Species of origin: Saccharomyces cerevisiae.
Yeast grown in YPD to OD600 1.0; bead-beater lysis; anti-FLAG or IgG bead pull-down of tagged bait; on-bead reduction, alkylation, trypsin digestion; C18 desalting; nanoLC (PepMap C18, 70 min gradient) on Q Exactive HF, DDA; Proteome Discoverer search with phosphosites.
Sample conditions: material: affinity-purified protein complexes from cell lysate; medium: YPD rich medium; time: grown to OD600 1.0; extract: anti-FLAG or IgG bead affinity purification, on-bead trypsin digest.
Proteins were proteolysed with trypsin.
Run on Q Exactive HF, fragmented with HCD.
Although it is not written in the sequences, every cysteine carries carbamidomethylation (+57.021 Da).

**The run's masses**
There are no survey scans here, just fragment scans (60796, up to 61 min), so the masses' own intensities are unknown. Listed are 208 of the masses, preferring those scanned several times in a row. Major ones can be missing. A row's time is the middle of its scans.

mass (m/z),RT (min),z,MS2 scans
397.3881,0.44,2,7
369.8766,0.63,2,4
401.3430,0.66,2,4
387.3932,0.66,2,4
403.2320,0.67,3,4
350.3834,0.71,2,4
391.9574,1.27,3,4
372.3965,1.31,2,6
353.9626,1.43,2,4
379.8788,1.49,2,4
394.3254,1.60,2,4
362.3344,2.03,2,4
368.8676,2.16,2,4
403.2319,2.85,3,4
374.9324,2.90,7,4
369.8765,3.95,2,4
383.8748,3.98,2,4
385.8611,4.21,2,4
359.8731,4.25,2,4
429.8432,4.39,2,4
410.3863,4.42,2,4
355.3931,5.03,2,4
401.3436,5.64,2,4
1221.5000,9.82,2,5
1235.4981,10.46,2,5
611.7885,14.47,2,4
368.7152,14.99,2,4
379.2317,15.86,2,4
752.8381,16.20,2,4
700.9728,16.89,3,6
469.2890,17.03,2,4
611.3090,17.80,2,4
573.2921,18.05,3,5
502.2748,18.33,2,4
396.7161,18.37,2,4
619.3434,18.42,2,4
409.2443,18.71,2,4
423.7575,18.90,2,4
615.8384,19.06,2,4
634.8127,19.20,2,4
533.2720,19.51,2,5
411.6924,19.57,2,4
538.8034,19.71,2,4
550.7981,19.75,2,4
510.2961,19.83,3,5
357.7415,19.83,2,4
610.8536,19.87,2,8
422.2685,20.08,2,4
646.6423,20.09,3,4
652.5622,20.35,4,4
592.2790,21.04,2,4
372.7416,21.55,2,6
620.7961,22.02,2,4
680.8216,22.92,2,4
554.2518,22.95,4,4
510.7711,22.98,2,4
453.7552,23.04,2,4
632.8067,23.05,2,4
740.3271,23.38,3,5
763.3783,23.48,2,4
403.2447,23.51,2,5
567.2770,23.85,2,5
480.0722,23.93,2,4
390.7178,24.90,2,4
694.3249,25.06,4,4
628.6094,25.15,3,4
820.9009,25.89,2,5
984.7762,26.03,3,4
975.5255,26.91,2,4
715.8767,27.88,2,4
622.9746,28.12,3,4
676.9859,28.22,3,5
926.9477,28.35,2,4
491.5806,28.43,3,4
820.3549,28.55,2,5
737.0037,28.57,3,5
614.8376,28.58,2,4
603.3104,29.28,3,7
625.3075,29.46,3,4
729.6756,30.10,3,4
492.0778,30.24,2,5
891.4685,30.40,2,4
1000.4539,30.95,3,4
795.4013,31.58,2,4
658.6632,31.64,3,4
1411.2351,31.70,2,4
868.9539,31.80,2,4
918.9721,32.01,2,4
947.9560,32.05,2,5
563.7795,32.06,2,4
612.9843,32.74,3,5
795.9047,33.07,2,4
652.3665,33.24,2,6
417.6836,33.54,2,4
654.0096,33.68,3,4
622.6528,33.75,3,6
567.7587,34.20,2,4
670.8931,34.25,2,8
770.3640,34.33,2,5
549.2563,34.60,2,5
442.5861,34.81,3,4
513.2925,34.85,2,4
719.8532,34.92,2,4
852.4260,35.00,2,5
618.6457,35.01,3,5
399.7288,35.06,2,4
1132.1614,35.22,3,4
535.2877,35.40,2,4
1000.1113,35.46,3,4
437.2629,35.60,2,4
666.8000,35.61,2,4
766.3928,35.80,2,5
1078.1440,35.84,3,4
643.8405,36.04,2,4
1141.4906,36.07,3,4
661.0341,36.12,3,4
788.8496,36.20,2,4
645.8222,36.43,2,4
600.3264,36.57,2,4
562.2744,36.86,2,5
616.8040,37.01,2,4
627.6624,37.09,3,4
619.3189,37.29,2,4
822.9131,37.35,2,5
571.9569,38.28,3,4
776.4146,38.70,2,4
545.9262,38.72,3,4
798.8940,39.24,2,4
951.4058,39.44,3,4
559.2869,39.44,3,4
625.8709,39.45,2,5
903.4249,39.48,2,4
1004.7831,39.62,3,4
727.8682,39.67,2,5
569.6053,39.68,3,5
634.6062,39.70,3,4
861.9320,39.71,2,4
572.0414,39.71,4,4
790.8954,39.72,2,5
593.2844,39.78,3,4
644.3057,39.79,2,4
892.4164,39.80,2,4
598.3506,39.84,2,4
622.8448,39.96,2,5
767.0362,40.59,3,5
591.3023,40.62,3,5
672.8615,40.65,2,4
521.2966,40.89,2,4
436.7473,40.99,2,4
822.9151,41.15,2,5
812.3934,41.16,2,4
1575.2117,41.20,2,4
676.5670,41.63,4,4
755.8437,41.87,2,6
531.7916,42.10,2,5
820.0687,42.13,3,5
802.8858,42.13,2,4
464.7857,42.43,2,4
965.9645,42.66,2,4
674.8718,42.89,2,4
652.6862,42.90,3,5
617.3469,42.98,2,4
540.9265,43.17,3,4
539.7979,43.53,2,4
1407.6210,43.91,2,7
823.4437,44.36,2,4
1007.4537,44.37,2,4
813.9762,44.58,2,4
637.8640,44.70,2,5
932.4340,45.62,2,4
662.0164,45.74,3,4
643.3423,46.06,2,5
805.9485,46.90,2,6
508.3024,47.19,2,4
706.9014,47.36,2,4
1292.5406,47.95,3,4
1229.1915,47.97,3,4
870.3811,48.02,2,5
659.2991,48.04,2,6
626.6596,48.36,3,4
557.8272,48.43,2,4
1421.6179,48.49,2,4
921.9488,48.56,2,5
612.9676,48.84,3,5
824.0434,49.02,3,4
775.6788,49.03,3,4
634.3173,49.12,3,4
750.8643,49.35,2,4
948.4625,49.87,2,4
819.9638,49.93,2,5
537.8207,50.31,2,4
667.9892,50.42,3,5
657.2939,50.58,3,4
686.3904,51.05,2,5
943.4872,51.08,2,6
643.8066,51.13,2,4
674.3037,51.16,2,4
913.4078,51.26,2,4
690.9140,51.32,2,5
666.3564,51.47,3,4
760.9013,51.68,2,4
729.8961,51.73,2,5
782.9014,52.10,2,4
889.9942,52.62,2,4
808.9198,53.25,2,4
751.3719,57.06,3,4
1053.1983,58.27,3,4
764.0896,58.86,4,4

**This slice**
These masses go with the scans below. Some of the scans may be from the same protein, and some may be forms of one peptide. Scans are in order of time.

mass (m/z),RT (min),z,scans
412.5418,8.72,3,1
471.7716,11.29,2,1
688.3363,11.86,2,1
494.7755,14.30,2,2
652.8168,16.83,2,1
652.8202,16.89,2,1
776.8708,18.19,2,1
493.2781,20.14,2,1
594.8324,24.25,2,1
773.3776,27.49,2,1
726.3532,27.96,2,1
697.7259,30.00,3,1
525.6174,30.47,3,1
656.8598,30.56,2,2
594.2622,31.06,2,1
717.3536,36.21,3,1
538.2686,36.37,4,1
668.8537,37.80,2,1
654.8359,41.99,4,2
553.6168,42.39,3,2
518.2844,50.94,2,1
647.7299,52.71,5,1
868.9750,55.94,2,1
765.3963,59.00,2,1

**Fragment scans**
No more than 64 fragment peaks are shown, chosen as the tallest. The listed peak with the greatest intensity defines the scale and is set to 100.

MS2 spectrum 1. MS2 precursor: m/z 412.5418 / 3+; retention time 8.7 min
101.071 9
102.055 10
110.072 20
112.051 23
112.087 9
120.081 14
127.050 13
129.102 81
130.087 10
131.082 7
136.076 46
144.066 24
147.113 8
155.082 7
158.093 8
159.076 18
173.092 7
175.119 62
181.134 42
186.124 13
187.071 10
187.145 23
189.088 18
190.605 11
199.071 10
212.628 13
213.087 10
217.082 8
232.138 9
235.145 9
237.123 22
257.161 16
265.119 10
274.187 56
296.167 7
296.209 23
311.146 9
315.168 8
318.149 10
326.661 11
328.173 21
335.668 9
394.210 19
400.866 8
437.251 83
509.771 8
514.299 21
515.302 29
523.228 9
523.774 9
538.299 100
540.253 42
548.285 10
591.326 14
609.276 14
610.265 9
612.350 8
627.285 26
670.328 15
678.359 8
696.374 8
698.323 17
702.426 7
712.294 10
Suggested sequence: GNRPDSATYVR (confidence 0.99)
From: C-1-tetrahydrofolate synthase, cytoplasmic (ADE3, P07245)
Peak annotations: 175.119 (y1), 274.187 (y2), 437.251 (y3), 538.299 (y4), 696.374 (y6), 328.173 (b3), 540.253 (b5), 627.285 (b6), 698.323 (b7), 158.093 (y1-NH3), 257.161 (y2-NH3), 591.326 (y5-H2O), 296.167 (y5-H2O^2), 678.359 (y6-H2O), 523.774 (y9-H2O^2), 311.146 (b3-NH3), 523.228 (b5-NH3), 609.276 (b6-H2O), 610.265 (b6-NH3), 670.328 (a7), 131.082 (SA-CO internal), 155.082 (AT-H2O internal), 159.076 (SA internal), 173.092 (AT internal), 213.087 (PD internal), 237.123 (TY-CO internal), 265.119 (TY internal), 112.087 (imm. R-NH3), 136.076 (imm. Y)

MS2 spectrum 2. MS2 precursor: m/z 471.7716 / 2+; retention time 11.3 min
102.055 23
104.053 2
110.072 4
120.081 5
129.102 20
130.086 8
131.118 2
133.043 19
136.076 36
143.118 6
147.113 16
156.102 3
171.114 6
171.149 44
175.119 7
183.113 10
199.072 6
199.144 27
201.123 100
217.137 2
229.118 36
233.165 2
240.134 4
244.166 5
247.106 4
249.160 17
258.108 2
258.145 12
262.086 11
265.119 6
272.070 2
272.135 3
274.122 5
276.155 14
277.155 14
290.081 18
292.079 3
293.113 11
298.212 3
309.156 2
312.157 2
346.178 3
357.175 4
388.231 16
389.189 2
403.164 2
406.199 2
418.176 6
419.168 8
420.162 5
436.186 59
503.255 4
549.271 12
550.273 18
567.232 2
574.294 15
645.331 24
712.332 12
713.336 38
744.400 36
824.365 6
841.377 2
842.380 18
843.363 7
Suggested sequence: VVVAADVNR (confidence 0.99)
From: C-1-tetrahydrofolate synthase, cytoplasmic (ADE3, P07245)
Peak annotations: 175.119 (y1), 388.231 (y3), 503.255 (y4), 574.294 (y5), 645.331 (y6), 744.400 (y7), 199.144 (b2), 298.212 (b3), 272.135 (y2-NH3), 171.149 (a2), 258.108 (AAD internal), 357.175 (VAAD internal)

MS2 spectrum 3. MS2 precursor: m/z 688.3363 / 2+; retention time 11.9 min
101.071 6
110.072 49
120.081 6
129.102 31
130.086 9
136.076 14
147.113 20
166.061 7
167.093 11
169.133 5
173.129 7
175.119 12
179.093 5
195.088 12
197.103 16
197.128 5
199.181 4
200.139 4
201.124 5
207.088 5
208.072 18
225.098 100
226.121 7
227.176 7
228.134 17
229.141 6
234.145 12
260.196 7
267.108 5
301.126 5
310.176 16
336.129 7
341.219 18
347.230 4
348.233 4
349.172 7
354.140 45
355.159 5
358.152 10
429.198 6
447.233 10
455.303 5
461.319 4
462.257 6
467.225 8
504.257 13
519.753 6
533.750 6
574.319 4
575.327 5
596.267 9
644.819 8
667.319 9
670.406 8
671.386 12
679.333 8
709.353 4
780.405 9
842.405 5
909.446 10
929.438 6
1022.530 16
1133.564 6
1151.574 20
Suggested sequence: SHELELYGHYK (confidence 0.99)
From: C-1-tetrahydrofolate synthase, cytoplasmic (ADE3, P07245) (or a close relative)
Peak annotations: 147.113 (y1), 310.176 (y2), 447.233 (y3), 504.257 (y4), 667.319 (y5), 780.405 (y6), 909.446 (y7), 1022.530 (y8), 1151.574 (y9), 644.819 (y10^2), 225.098 (b2), 354.140 (b3), 467.225 (b4), 596.267 (b5), 709.353 (b6), 929.438 (b8), 533.750 (b9^2), 129.102 (y1-H2O), 130.086 (y1-NH3), 1133.564 (y9-H2O), 207.088 (b2-H2O), 336.129 (b3-H2O), 197.103 (a2), 679.333 (precursor-H2O^2), 167.093 (GH-CO internal), 195.088 (GH internal), 267.108 (HE internal), 358.152 (YGH internal), 110.072 (imm. H), 136.076 (imm. Y)

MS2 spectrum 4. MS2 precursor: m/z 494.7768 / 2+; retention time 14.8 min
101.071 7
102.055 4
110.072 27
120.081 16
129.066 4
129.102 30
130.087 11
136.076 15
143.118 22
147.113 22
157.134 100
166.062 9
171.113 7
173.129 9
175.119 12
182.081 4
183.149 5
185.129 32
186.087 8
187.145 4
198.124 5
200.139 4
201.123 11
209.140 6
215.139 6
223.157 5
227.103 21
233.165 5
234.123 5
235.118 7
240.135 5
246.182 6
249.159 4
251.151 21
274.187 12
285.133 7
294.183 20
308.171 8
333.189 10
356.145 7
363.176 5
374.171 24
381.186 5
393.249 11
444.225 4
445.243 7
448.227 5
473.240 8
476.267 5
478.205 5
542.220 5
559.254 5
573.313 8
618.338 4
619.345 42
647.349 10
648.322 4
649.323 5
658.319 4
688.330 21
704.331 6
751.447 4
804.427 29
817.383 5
Suggested sequence: AIGQPEFVK (confidence 0.99)
From: C-1-tetrahydrofolate synthase, cytoplasmic (ADE3, P07245)
Peak annotations: 147.113 (y1), 246.182 (y2), 393.249 (y3), 619.345 (y5), 804.427 (y7), 185.129 (b2), 129.102 (y1-H2O), 130.087 (y1-NH3), 157.134 (a2), 374.171 (PEF internal), 473.240 (PEFV internal), 101.071 (imm. Q), 102.055 (imm. E), 120.081 (imm. F)

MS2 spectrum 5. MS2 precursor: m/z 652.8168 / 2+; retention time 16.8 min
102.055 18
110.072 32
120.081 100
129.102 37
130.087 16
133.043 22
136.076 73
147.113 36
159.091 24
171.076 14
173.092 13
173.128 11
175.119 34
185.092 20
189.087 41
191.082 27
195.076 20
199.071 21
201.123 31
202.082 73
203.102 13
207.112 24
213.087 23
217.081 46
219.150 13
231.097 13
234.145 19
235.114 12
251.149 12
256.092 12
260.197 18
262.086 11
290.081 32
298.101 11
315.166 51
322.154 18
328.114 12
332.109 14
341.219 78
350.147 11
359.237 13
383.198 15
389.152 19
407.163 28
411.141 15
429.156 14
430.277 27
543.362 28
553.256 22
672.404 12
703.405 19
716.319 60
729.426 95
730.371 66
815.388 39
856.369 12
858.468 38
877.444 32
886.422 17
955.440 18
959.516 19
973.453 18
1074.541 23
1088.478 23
Suggested sequence: ETDTEGEIAAIR (confidence 0.99)
From: C-1-tetrahydrofolate synthase, cytoplasmic (ADE3, P07245)
Peak annotations: 175.119 (y1), 359.237 (y3), 430.277 (y4), 543.362 (y5), 672.404 (y6), 729.426 (y7), 858.468 (y8), 959.516 (y9), 1074.541 (y10), 231.097 (b2), 213.087 (b2-H2O), 328.114 (b3-H2O), 102.055 (a1), 203.102 (a2)

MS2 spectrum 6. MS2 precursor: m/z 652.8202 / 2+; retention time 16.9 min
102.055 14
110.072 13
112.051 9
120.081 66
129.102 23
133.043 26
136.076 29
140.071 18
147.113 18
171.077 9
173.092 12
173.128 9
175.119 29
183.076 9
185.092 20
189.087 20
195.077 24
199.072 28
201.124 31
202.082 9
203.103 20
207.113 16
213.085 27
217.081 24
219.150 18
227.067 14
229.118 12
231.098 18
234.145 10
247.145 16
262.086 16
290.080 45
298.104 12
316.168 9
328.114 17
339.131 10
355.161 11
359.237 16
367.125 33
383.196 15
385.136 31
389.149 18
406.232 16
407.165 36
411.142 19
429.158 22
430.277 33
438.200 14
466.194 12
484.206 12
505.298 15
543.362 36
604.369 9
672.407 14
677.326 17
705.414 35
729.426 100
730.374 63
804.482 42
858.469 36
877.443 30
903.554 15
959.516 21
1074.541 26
Same precursor as scan 5 and at about the same time. Shared peaks include scan 5's y3, y4, y5, y6, y7, y8, y9 and y10.
Suggested sequence: ETDTEGEIAAIR (confidence 0.99)
From: C-1-tetrahydrofolate synthase, cytoplasmic (ADE3, P07245)
Peak annotations: 175.119 (y1), 359.237 (y3), 430.277 (y4), 543.362 (y5), 672.407 (y6), 729.426 (y7), 858.469 (y8), 959.516 (y9), 1074.541 (y10), 231.098 (b2), 213.085 (b2-H2O), 328.114 (b3-H2O), 429.158 (b4-H2O), 102.055 (a1), 203.103 (a2)

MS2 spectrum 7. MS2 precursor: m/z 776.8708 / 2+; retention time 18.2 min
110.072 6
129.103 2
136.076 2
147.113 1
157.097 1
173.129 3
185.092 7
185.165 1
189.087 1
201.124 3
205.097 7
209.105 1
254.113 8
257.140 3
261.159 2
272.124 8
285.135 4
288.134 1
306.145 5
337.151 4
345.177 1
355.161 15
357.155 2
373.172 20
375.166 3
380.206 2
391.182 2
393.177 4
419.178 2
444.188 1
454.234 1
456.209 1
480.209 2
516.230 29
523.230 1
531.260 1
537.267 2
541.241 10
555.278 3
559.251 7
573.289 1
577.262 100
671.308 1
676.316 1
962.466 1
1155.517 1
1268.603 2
Suggested sequence: HFLYDVNSSVEDK (confidence 0.75)
From: C-1-tetrahydrofolate synthase, cytoplasmic (ADE3, P07245), if the peptide is right
Peak annotations: 147.113 (y1), 391.182 (y3), 1155.517 (y10), 1268.603 (y11), 285.135 (b2), 676.316 (b5), 129.103 (y1-H2O), 373.172 (y3-H2O), 380.206 (b3-H2O), 257.140 (a2), 110.072 (imm. H), 136.076 (imm. Y)

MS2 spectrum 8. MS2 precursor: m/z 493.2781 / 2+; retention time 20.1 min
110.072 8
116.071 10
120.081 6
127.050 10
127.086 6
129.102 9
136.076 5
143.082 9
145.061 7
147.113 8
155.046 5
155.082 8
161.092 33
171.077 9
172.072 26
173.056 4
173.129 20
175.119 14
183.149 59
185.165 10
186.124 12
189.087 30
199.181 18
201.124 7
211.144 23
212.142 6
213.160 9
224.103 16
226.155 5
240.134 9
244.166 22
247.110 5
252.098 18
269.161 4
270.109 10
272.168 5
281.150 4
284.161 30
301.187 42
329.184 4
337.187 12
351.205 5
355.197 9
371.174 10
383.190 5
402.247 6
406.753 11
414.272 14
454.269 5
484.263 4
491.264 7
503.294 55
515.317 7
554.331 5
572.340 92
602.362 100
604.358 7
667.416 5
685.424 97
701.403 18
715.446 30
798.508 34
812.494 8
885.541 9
Suggested sequence: GNLPICIAK (confidence 0.80)
From: C-1-tetrahydrofolate synthase, cytoplasmic (ADE3, P07245) (or a close relative), if the peptide is right
Peak annotations: 147.113 (y1), 491.264 (y4), 701.403 (y6), 351.205 (y6^2), 172.072 (b2), 129.102 (y1-H2O), 201.124 (y2-NH3), 155.046 (b2-NH3)

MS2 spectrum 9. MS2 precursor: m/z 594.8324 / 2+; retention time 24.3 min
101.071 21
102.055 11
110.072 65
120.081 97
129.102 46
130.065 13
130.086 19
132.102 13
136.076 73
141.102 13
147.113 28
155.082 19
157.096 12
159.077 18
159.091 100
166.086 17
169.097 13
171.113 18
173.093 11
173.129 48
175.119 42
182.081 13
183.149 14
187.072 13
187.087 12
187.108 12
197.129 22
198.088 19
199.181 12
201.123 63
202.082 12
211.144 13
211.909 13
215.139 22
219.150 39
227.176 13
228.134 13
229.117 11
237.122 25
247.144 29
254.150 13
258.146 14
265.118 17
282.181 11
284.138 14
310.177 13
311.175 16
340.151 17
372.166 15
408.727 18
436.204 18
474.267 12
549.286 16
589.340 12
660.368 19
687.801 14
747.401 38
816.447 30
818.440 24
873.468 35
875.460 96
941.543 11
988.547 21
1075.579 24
Suggested sequence: ISIGASSVIADR (confidence 0.99)
From: C-1-tetrahydrofolate synthase, cytoplasmic (ADE3, P07245)
Peak annotations: 175.119 (y1), 474.267 (y4), 660.368 (y6), 747.401 (y7), 818.440 (y8), 875.460 (y9), 988.547 (y10), 1075.579 (y11), 201.123 (b2), 173.129 (a2), 258.146 (SIG internal)

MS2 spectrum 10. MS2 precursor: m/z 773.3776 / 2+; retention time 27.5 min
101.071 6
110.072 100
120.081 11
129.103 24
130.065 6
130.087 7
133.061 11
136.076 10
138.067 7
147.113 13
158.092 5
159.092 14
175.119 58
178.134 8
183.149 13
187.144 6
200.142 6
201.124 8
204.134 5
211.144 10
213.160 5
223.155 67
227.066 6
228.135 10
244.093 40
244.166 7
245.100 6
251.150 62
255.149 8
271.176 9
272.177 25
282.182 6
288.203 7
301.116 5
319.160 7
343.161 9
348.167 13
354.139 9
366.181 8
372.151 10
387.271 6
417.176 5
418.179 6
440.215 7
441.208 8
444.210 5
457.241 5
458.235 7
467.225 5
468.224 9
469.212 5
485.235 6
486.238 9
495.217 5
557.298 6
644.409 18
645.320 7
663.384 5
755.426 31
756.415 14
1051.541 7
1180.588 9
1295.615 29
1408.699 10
Suggested sequence: HLDESATEFEVLR (confidence 0.99)
From: C-1-tetrahydrofolate synthase, cytoplasmic (ADE3, P07245)
Peak annotations: 175.119 (y1), 288.203 (y2), 387.271 (y3), 663.384 (y5), 1051.541 (y9), 1180.588 (y10), 1295.615 (y11), 1408.699 (y12), 251.150 (b2), 366.181 (b3), 495.217 (b4), 158.092 (y1-NH3), 271.176 (y2-NH3), 348.167 (b3-H2O), 223.155 (a2), 467.225 (a4), 213.160 (VL internal), 110.072 (imm. H), 120.081 (imm. F)

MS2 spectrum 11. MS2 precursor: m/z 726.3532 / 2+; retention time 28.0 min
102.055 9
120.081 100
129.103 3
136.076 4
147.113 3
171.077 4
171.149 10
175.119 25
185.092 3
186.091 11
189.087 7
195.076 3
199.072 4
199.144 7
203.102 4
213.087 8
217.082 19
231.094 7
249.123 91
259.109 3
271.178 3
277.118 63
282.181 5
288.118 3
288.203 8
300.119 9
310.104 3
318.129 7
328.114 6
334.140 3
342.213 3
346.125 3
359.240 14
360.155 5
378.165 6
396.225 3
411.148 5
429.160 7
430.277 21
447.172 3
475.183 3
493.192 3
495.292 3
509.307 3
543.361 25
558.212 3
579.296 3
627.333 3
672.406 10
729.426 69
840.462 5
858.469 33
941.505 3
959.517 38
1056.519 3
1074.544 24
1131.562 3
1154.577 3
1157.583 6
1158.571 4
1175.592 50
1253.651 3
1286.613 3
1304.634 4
Relative to scan 6, the neutral mass is about 147.07 Da heavier. Shared peaks include scan 6's y3, y4, y5, y6, y7, y8, y9 and y10. Shifted by that mass: that scan's b2 to 378.165 (b3 here).
Suggested sequence: FETDTEGEIAAIR (confidence 0.99)
From: C-1-tetrahydrofolate synthase, cytoplasmic (ADE3, P07245)
Peak annotations: 175.119 (y1), 288.203 (y2), 359.240 (y3), 430.277 (y4), 543.361 (y5), 672.406 (y6), 729.426 (y7), 858.469 (y8), 959.517 (y9), 1074.544 (y10), 1175.592 (y11), 1304.634 (y12), 277.118 (b2), 378.165 (b3), 493.192 (b4), 271.178 (y2-NH3), 342.213 (y3-NH3), 840.462 (y8-H2O), 941.505 (y9-H2O), 1157.583 (y11-H2O), 1158.571 (y11-NH3), 579.296 (y11-H2O^2), 1286.613 (y12-H2O), 259.109 (b2-H2O), 360.155 (b3-H2O), 475.183 (b4-H2O), 249.123 (a2), 189.087 (TD-CO internal), 199.072 (TD-H2O internal), 217.082 (TD internal), 288.118 (TEG internal), 300.119 (TDT-H2O internal), 318.129 (TDT internal), 328.114 (ETD-H2O internal), 346.125 (ETD internal), 447.172 (ETDT internal), 102.055 (imm. E), 120.081 (imm. F)

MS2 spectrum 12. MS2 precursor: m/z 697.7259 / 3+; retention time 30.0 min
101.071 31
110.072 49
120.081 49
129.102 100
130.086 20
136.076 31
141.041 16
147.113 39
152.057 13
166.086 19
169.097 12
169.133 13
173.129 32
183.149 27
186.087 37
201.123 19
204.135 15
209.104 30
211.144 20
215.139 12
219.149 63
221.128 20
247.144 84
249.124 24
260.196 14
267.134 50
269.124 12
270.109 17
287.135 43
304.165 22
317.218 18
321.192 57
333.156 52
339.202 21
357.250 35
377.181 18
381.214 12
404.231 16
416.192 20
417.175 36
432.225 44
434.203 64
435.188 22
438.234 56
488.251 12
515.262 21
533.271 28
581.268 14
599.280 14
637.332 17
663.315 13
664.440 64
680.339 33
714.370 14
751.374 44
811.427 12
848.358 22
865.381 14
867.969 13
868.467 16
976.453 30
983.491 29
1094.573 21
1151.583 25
Suggested sequence: RQMEESSKPLQIPPLPLK (confidence 0.90)
From: C-1-tetrahydrofolate synthase, cytoplasmic (ADE3, P07245)
Peak annotations: 147.113 (y1), 260.196 (y2), 357.250 (y3), 664.440 (y6), 848.358 (b7), 976.453 (b8), 714.370 (b12^2), 811.427 (b14^2), 867.969 (b15^2), 129.102 (y1-H2O), 130.086 (y1-NH3), 101.071 (imm. Q), 868.467 (b15^2 isotope)

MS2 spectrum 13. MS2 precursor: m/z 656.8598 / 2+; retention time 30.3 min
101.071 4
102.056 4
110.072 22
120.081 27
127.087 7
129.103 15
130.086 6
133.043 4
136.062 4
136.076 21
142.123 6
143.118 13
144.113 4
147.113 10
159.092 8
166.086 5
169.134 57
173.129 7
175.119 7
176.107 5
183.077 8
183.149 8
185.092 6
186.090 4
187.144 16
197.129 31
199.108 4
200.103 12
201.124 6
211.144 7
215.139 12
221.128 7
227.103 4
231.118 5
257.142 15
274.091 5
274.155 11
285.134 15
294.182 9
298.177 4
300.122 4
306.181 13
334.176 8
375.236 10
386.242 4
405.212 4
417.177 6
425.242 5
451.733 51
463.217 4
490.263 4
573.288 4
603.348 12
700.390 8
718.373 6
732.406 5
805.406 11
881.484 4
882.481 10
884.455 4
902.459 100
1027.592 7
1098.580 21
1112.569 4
Suggested sequence: LTPVPSDIDISR (confidence 0.99)
From: C-1-tetrahydrofolate synthase, cytoplasmic (ADE3, P07245)
Peak annotations: 175.119 (y1), 375.236 (y3), 490.263 (y4), 603.348 (y5), 718.373 (y6), 805.406 (y7), 902.459 (y8), 451.733 (y8^2), 1098.580 (y10), 215.139 (b2), 884.455 (y8-H2O), 197.129 (b2-H2O), 294.182 (b3-H2O), 187.144 (a2), 298.177 (TPV internal), 300.122 (PSD internal)

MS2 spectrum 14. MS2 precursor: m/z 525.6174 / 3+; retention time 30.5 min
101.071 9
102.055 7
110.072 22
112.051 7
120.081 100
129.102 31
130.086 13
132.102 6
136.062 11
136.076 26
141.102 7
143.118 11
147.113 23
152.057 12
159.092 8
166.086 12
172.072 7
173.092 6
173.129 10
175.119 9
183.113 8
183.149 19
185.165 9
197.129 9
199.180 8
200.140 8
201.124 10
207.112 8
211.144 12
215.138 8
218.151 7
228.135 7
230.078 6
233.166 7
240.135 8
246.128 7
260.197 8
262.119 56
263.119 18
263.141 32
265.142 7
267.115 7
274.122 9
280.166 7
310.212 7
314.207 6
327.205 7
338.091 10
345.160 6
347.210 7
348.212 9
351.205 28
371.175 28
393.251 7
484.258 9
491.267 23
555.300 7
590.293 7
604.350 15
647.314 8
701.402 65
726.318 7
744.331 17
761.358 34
Suggested sequence: KEQGFGNLPICIAK (confidence 0.99)
From: C-1-tetrahydrofolate synthase, cytoplasmic (ADE3, P07245)
Peak annotations: 147.113 (y1), 218.151 (y2), 491.267 (y4), 604.350 (y5), 701.402 (y6), 351.205 (y6^2), 590.293 (b5), 647.314 (b6), 761.358 (b7), 129.102 (y1-H2O), 130.086 (y1-NH3), 200.140 (y2-H2O), 201.124 (y2-NH3), 314.207 (y3-NH3), 240.135 (b2-H2O), 744.331 (b7-NH3), 262.119 (GFG internal), 345.160 (CIA internal), 371.175 (PIC internal), 484.258 (LPIC internal), 555.300 (PICIA internal), 101.071 (imm. Q), 102.055 (imm. E), 120.081 (imm. F)

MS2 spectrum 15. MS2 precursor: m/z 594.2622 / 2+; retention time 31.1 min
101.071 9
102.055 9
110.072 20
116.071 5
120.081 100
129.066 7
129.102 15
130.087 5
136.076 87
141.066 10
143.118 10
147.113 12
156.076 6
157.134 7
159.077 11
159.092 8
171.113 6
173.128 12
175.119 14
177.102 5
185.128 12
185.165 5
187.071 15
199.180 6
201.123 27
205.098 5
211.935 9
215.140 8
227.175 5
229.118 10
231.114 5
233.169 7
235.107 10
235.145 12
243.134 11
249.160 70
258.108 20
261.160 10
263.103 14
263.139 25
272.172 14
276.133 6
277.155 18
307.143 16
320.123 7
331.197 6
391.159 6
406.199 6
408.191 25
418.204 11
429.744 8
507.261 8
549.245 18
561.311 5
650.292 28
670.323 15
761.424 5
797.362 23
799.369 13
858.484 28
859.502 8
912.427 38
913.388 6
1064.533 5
Suggested sequence: AGFDFTMGGER (confidence 0.95)
From: C-1-tetrahydrofolate synthase, cytoplasmic (ADE3, P07245)
Peak annotations: 175.119 (y1), 418.204 (y4), 549.245 (y5), 650.292 (y6), 797.362 (y7), 129.066 (b2), 276.133 (b3), 391.159 (b4), 101.071 (a2), 320.123 (GFD internal), 102.055 (imm. E), 120.081 (imm. F)

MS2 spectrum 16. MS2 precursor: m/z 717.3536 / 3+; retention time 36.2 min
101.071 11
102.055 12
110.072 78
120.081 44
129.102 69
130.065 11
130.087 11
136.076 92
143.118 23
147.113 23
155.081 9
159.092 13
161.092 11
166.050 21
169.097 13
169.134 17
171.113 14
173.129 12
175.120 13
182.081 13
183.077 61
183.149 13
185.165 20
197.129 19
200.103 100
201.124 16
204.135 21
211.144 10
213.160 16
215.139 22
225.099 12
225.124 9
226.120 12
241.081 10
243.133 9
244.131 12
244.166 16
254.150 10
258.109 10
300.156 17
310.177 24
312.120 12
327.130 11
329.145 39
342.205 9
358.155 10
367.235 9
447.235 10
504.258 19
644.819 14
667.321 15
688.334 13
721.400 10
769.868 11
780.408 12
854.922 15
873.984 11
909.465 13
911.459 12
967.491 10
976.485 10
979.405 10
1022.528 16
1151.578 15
Relative to scan 3, this peptide measures about 774.38 Da heavier. Recurring here: scan 3's y2, y3, y4, y5, y6, y8, y9 and y10^2.
Suggested sequence: AQELGIYSHELELYGHYK (confidence 0.99)
From: C-1-tetrahydrofolate synthase, cytoplasmic (ADE3, P07245)
Peak annotations: 147.113 (y1), 310.177 (y2), 447.235 (y3), 504.258 (y4), 667.321 (y5), 780.408 (y6), 1022.528 (y8), 1151.578 (y9), 644.819 (y10^2), 688.334 (y11^2), 769.868 (y12^2), 854.922 (y14^2), 911.459 (y15^2), 200.103 (b2), 329.145 (b3), 129.102 (y1-H2O), 130.087 (y1-NH3), 183.077 (b2-NH3), 312.120 (b3-NH3), 143.118 (LG-CO internal), 171.113 (LG internal), 215.139 (EL-CO internal), 225.099 (SH internal), 225.124 (EL-H2O internal), 243.133 (EL internal), 258.109 (QE internal), 300.156 (ELG internal), 101.071 (imm. Q), 102.055 (imm. E), 110.072 (imm. H), 136.076 (imm. Y)

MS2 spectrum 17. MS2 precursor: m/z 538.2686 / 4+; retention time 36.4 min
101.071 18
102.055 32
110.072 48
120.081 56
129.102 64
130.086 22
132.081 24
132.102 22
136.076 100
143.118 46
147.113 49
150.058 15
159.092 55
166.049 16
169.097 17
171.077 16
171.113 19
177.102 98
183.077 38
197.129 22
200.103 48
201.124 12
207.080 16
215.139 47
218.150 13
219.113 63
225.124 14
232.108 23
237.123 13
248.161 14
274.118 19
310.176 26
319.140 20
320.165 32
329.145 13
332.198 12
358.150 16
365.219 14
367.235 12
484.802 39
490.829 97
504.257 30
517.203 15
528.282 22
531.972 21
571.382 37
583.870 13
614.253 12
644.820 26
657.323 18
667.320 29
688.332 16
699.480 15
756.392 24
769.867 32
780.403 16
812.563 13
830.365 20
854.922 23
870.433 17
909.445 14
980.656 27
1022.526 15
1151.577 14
The same neutral mass as scan 16, in a different charge state and at about the same time. Shared peaks include scan 16's y5, y6, y8, y9, y10^2, y11^2, y12^2 and y14^2.
Suggested sequence: AQELGIYSHELELYGHYK (confidence 0.99)
From: C-1-tetrahydrofolate synthase, cytoplasmic (ADE3, P07245)
Peak annotations: 147.113 (y1), 310.176 (y2), 504.257 (y4), 667.320 (y5), 780.403 (y6), 909.445 (y7), 1022.526 (y8), 1151.577 (y9), 644.820 (y10^2), 688.332 (y11^2), 769.867 (y12^2), 854.922 (y14^2), 200.103 (b2), 329.145 (b3), 129.102 (y1-H2O), 130.086 (y1-NH3), 183.077 (b2-NH3), 358.150 (YGH internal), 517.203 (YSHE internal), 101.071 (imm. Q), 102.055 (imm. E), 110.072 (imm. H), 136.076 (imm. Y)

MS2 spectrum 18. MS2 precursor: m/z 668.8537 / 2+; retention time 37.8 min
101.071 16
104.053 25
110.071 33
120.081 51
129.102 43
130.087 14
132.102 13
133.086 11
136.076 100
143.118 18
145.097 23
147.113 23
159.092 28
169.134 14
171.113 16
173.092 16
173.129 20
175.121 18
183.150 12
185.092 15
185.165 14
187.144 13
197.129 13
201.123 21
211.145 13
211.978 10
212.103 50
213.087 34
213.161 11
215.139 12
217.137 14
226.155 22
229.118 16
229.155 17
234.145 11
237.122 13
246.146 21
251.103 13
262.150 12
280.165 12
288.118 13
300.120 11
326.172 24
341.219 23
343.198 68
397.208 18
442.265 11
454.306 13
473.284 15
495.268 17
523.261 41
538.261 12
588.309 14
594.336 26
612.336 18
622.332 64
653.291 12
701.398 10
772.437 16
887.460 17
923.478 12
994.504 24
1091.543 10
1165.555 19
Suggested sequence: SIQGHVPGFAPNL (confidence 0.99)
From: C-1-tetrahydrofolate synthase, cytoplasmic (ADE3, P07245)
Peak annotations: 132.102 (y1), 246.146 (y2), 343.198 (y3), 201.123 (b2), 523.261 (b5), 622.332 (b6), 923.478 (b9), 994.504 (b10), 229.118 (y2-NH3), 326.172 (y3-NH3), 397.208 (y4-NH3), 173.129 (a2), 495.268 (a5), 594.336 (a6), 101.071 (imm. Q), 110.071 (imm. H), 120.081 (imm. F)

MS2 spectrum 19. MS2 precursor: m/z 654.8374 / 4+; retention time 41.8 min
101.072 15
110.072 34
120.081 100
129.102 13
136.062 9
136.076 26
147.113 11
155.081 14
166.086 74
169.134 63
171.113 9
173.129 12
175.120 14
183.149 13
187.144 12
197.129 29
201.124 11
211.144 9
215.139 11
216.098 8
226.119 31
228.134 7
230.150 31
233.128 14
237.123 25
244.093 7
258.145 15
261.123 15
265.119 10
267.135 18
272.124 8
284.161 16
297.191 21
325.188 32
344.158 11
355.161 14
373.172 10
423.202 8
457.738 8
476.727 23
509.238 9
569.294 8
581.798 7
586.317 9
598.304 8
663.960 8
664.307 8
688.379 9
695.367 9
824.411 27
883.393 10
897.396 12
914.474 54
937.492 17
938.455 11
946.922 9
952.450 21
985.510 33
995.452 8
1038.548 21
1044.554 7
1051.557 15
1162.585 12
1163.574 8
Suggested sequence: NEDPHTHGIIVQLPLPAHLDEDR (confidence 0.40)
From: C-1-tetrahydrofolate synthase, cytoplasmic (ADE3, P07245), if the peptide is right
Peak annotations: 175.120 (y1), 952.450 (y8), 476.727 (y8^2), 1162.585 (y10), 581.798 (y10^2), 244.093 (b2), 985.510 (b18^2), 216.098 (a2), 101.072 (imm. Q), 110.072 (imm. H)

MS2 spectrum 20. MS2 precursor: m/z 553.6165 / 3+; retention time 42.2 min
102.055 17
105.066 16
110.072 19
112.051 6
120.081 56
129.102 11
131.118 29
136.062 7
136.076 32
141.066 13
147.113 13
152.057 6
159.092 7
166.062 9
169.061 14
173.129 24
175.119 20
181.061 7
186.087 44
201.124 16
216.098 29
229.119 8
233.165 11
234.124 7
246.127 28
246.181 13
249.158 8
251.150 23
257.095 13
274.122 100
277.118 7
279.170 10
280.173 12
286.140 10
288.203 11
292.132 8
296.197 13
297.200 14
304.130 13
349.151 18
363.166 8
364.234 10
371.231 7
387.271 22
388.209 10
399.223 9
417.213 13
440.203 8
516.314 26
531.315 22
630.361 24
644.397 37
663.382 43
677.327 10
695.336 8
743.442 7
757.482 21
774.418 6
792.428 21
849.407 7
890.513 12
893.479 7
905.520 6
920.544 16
Relative to scan 10, the neutral mass is about 113.09 Da heavier. Shared peaks include scan 10's y1, y2, y3 and y5. Moved by the same mass: that scan's b2 to 364.234 (b3 here).
Suggested sequence: IHLDESATEFEVLR (confidence 0.99)
From: C-1-tetrahydrofolate synthase, cytoplasmic (ADE3, P07245)
Peak annotations: 175.119 (y1), 288.203 (y2), 387.271 (y3), 516.314 (y4), 663.382 (y5), 792.428 (y6), 893.479 (y7), 251.150 (b2), 364.234 (b3), 695.336 (b6), 774.418 (y6-H2O), 677.327 (b6-H2O), 849.407 (b8-H2O), 102.055 (imm. E), 110.072 (imm. H), 120.081 (imm. F)

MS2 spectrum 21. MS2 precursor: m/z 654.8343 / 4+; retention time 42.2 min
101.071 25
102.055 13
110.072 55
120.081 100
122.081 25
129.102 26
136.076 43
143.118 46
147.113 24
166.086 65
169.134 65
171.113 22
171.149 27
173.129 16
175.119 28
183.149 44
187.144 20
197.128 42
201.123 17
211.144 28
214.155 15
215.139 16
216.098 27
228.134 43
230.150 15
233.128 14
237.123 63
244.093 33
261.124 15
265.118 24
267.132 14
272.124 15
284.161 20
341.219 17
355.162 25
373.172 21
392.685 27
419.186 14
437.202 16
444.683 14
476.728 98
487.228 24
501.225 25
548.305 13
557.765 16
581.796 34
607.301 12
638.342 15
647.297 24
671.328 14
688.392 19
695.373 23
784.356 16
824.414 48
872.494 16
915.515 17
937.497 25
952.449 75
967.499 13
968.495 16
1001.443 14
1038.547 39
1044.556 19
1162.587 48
Suggested sequence: NEDPHTHGIIVQLPLPAHLDEDR (confidence 0.99)
From: C-1-tetrahydrofolate synthase, cytoplasmic (ADE3, P07245)
Peak annotations: 175.119 (y1), 419.186 (y3), 647.297 (y5), 784.356 (y6), 392.685 (y6^2), 952.449 (y8), 476.728 (y8^2), 1162.587 (y10), 581.796 (y10^2), 638.342 (y11^2), 244.093 (b2), 444.683 (b8^2), 1001.443 (b9), 501.225 (b9^2), 557.765 (b10^2), 607.301 (b11^2), 671.328 (b12^2), 216.098 (a2), 341.219 (IVQ internal), 101.071 (imm. Q), 102.055 (imm. E), 110.072 (imm. H)

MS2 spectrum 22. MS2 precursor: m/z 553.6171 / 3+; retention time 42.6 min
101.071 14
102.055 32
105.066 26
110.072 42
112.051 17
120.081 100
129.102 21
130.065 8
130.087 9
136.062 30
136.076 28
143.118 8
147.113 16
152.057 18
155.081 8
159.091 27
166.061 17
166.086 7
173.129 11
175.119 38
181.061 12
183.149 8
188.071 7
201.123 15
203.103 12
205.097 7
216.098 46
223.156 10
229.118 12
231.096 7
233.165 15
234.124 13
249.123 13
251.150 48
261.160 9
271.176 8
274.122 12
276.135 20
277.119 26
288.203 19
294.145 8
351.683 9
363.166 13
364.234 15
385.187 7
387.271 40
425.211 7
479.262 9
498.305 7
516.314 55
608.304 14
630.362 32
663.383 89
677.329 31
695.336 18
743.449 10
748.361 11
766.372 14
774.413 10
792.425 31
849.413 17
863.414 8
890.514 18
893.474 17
Same precursor as scan 20 and at about the same time. Shared peaks include that scan's b6, y1, y2, y3, y4, y5, y6 and y7.
Suggested sequence: IHLDESATEFEVLR (confidence 0.99)
From: C-1-tetrahydrofolate synthase, cytoplasmic (ADE3, P07245)
Peak annotations: 175.119 (y1), 288.203 (y2), 387.271 (y3), 516.314 (y4), 663.383 (y5), 792.425 (y6), 893.474 (y7), 251.150 (b2), 364.234 (b3), 479.262 (b4), 608.304 (b5), 695.336 (b6), 766.372 (b7), 271.176 (y2-NH3), 498.305 (y4-H2O), 774.413 (y6-H2O), 677.329 (b6-H2O), 748.361 (b7-H2O), 849.413 (b8-H2O), 425.211 (b8-H2O^2), 223.156 (a2), 201.123 (LD-CO internal), 203.103 (TE-CO internal), 229.118 (LD internal), 231.096 (TE internal), 249.123 (EF-CO internal), 277.119 (EF internal), 102.055 (imm. E), 110.072 (imm. H), 120.081 (imm. F)

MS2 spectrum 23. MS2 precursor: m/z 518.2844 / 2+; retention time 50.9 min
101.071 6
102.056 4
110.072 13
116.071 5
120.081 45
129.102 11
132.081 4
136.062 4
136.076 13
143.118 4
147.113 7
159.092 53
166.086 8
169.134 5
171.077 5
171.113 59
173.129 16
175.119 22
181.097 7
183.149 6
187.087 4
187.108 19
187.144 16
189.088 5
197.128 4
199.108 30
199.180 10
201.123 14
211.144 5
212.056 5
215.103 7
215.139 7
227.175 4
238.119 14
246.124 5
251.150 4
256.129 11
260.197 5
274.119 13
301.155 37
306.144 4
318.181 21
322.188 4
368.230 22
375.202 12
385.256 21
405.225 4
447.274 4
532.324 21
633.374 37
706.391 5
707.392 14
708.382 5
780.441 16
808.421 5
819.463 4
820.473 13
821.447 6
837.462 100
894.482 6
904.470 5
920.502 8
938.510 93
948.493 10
Suggested sequence: PTGFTFPIR (confidence 0.99)
From: C-1-tetrahydrofolate synthase, cytoplasmic (ADE3, P07245)
Peak annotations: 175.119 (y1), 385.256 (y3), 532.324 (y4), 633.374 (y5), 780.441 (y6), 837.462 (y7), 938.510 (y8), 199.108 (b2), 256.129 (b3), 368.230 (y3-NH3), 920.502 (y8-H2O), 181.097 (b2-H2O), 238.119 (b3-H2O), 171.113 (a2), 183.149 (PI-CO internal), 211.144 (PI internal), 306.144 (TGF internal), 120.081 (imm. F)

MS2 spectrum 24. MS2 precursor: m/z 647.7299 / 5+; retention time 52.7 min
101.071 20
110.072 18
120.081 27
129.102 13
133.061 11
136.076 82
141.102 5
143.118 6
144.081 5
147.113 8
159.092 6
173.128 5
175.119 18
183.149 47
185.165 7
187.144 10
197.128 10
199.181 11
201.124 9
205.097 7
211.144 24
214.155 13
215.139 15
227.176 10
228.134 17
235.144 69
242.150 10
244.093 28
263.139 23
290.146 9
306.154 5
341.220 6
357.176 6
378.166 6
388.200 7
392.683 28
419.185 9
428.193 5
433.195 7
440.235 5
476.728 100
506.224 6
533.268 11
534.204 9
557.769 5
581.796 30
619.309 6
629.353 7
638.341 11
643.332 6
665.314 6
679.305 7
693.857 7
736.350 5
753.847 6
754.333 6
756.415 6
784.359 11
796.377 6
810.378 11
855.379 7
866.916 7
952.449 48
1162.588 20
Against scan 21, this peptide measures about 618.31 Da heavier. Recurring here: that scan's y3, y6, y6^2, y8, y8^2, y10, y10^2 and y11^2. Shifted by that mass, divided by the ion's charge: scan 21's b9^2 to 810.378 (b14^2 here), b10^2 to 866.916 (b15^2 here).
Suggested sequence: YVDQLNEDPHTHGIIVQLPLPAHLDEDR (confidence 0.99)
From: C-1-tetrahydrofolate synthase, cytoplasmic (ADE3, P07245)
Peak annotations: 175.119 (y1), 290.146 (y2), 419.185 (y3), 784.359 (y6), 392.683 (y6^2), 952.449 (y8), 476.728 (y8^2), 533.268 (y9^2), 1162.588 (y10), 581.796 (y10^2), 388.200 (y10^3), 638.341 (y11^2), 263.139 (b2), 378.166 (b3), 506.224 (b4), 619.309 (b5), 810.378 (b14^2), 866.916 (b15^2), 693.857 (y12-NH3^2), 235.144 (a2), 183.149 (LP-CO internal), 199.181 (II-CO internal), 211.144 (LP internal), 214.155 (QL-CO internal), 227.176 (II internal), 228.134 (LN internal), 242.150 (QL internal), 244.093 (DQ internal), 306.154 (PAH internal), 341.220 (IVQ internal), 357.176 (DQL internal), 433.195 (HTHG internal), 643.332 (PHTHGI internal), 101.071 (imm. Q), 110.072 (imm. H), 136.076 (imm. Y)

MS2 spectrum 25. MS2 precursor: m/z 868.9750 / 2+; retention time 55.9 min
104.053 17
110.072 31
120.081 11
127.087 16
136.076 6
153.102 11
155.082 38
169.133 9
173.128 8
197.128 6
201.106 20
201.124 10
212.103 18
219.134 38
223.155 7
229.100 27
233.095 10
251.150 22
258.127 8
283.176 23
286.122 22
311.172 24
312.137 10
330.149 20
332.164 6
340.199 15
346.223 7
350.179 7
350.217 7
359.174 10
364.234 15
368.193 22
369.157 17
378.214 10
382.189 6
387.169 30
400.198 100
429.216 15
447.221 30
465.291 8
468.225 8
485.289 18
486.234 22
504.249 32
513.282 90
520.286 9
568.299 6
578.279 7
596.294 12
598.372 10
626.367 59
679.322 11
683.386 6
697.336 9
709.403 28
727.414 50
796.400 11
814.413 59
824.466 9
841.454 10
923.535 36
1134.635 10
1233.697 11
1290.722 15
Suggested sequence: YVHLITPVPGGVGPMTV (confidence 0.99)
From: C-1-tetrahydrofolate synthase, cytoplasmic (ADE3, P07245)
Peak annotations: 219.134 (y2), 350.179 (y3), 504.249 (y5), 814.413 (y9), 400.198 (b3), 513.282 (b4), 626.367 (b5), 727.414 (b6), 824.466 (b7), 923.535 (b8), 1134.635 (b11), 1233.697 (b12), 1290.722 (b13), 201.124 (y2-H2O), 332.164 (y3-H2O), 429.216 (y4-H2O), 486.234 (y5-H2O), 796.400 (y9-H2O), 382.189 (b3-H2O), 709.403 (b6-H2O), 485.289 (a4), 598.372 (a5), 127.087 (PG-CO internal), 155.082 (PG internal), 169.133 (PV-CO internal), 197.128 (PV internal), 201.106 (PM-CO internal), 212.103 (PGG internal), 223.155 (HL-CO internal), 229.100 (PM internal), 233.095 (MT internal), 251.150 (HL internal), 286.122 (GPM internal), 311.172 (VPGG internal), 312.137 (PMT-H2O internal), 330.149 (PMT internal), 350.217 (VHL internal), 364.234 (HLI internal), 368.193 (PGGVG internal), 387.169 (GPMT internal), 104.053 (imm. M), 110.072 (imm. H), 136.076 (imm. Y)

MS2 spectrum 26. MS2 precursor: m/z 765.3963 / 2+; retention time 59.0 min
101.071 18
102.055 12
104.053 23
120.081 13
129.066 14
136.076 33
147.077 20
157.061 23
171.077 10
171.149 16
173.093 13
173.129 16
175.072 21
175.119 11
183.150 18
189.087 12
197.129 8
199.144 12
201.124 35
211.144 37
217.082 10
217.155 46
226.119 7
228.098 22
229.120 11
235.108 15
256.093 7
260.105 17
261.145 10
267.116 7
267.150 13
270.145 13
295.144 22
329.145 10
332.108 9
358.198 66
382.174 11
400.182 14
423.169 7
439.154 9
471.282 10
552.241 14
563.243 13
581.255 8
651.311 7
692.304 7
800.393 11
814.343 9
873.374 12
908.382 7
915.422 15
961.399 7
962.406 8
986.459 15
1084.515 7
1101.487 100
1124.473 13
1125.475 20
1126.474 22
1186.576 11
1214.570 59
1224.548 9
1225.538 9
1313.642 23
Suggested sequence: DIASYLHDADIVVV (confidence 0.99)
From: C-1-tetrahydrofolate synthase, cytoplasmic (ADE3, P07245)
Peak annotations: 217.155 (y2), 229.120 (b2), 800.393 (b7), 915.422 (b8), 986.459 (b9), 1101.487 (b10), 1214.570 (b11), 1313.642 (b12), 199.144 (y2-H2O), 201.124 (a2), 1186.576 (a11), 439.154 (HDAD internal), 136.076 (imm. Y)

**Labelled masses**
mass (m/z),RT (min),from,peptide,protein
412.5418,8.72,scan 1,GNRPDSATYVR,ADE3
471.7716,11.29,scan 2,VVVAADVNR,ADE3
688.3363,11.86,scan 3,SHELELYGHYK,ADE3 (or a close relative)
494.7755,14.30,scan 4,AIGQPEFVK,ADE3
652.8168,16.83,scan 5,ETDTEGEIAAIR,ADE3
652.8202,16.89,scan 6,ETDTEGEIAAIR,ADE3
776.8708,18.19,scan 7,HFLYDVNSSVEDK (uncertain),"ADE3, if the peptide is right"
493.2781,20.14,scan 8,GNLPICIAK (uncertain),"ADE3 (or a close relative), if the peptide is right"
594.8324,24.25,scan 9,ISIGASSVIADR,ADE3
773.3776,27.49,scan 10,HLDESATEFEVLR,ADE3
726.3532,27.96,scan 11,FETDTEGEIAAIR,ADE3
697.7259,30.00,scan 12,RQMEESSKPLQIPPLPLK,ADE3
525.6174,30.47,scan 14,KEQGFGNLPICIAK,ADE3
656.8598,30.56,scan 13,LTPVPSDIDISR,ADE3
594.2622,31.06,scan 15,AGFDFTMGGER,ADE3
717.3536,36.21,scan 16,AQELGIYSHELELYGHYK,ADE3
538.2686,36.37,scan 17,AQELGIYSHELELYGHYK,ADE3
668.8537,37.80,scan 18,SIQGHVPGFAPNL,ADE3
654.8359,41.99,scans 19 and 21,NEDPHTHGIIVQLPLPAHLDEDR,ADE3
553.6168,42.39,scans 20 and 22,IHLDESATEFEVLR,ADE3
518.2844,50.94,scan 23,PTGFTFPIR,ADE3
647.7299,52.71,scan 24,YVDQLNEDPHTHGIIVQLPLPAHLDEDR,ADE3
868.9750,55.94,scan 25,YVHLITPVPGGVGPMTV,ADE3
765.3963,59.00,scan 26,DIASYLHDADIVVV,ADE3

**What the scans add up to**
- Scans 1, 2, 3, 4, 5, 6, 9, 10, 11, 12, 13, 14, 15, 16, 17, 18, 20, 21, 22, 23, 24, 25 and 26: 20 peptides of C-1-tetrahydrofolate synthase, cytoplasmic (ADE3, P07245). These scans cover residues 25-37, 43-53, 69-110, 198-220, 269-285, 298-315, 317-328, 339-356, 594-602, 647-658, 681-691, 771-783, 865-878 and 893-901 of its 946 residues. 1 of the peptides could also come from a close relative. Scans 7, 8 and 19 may belong here too.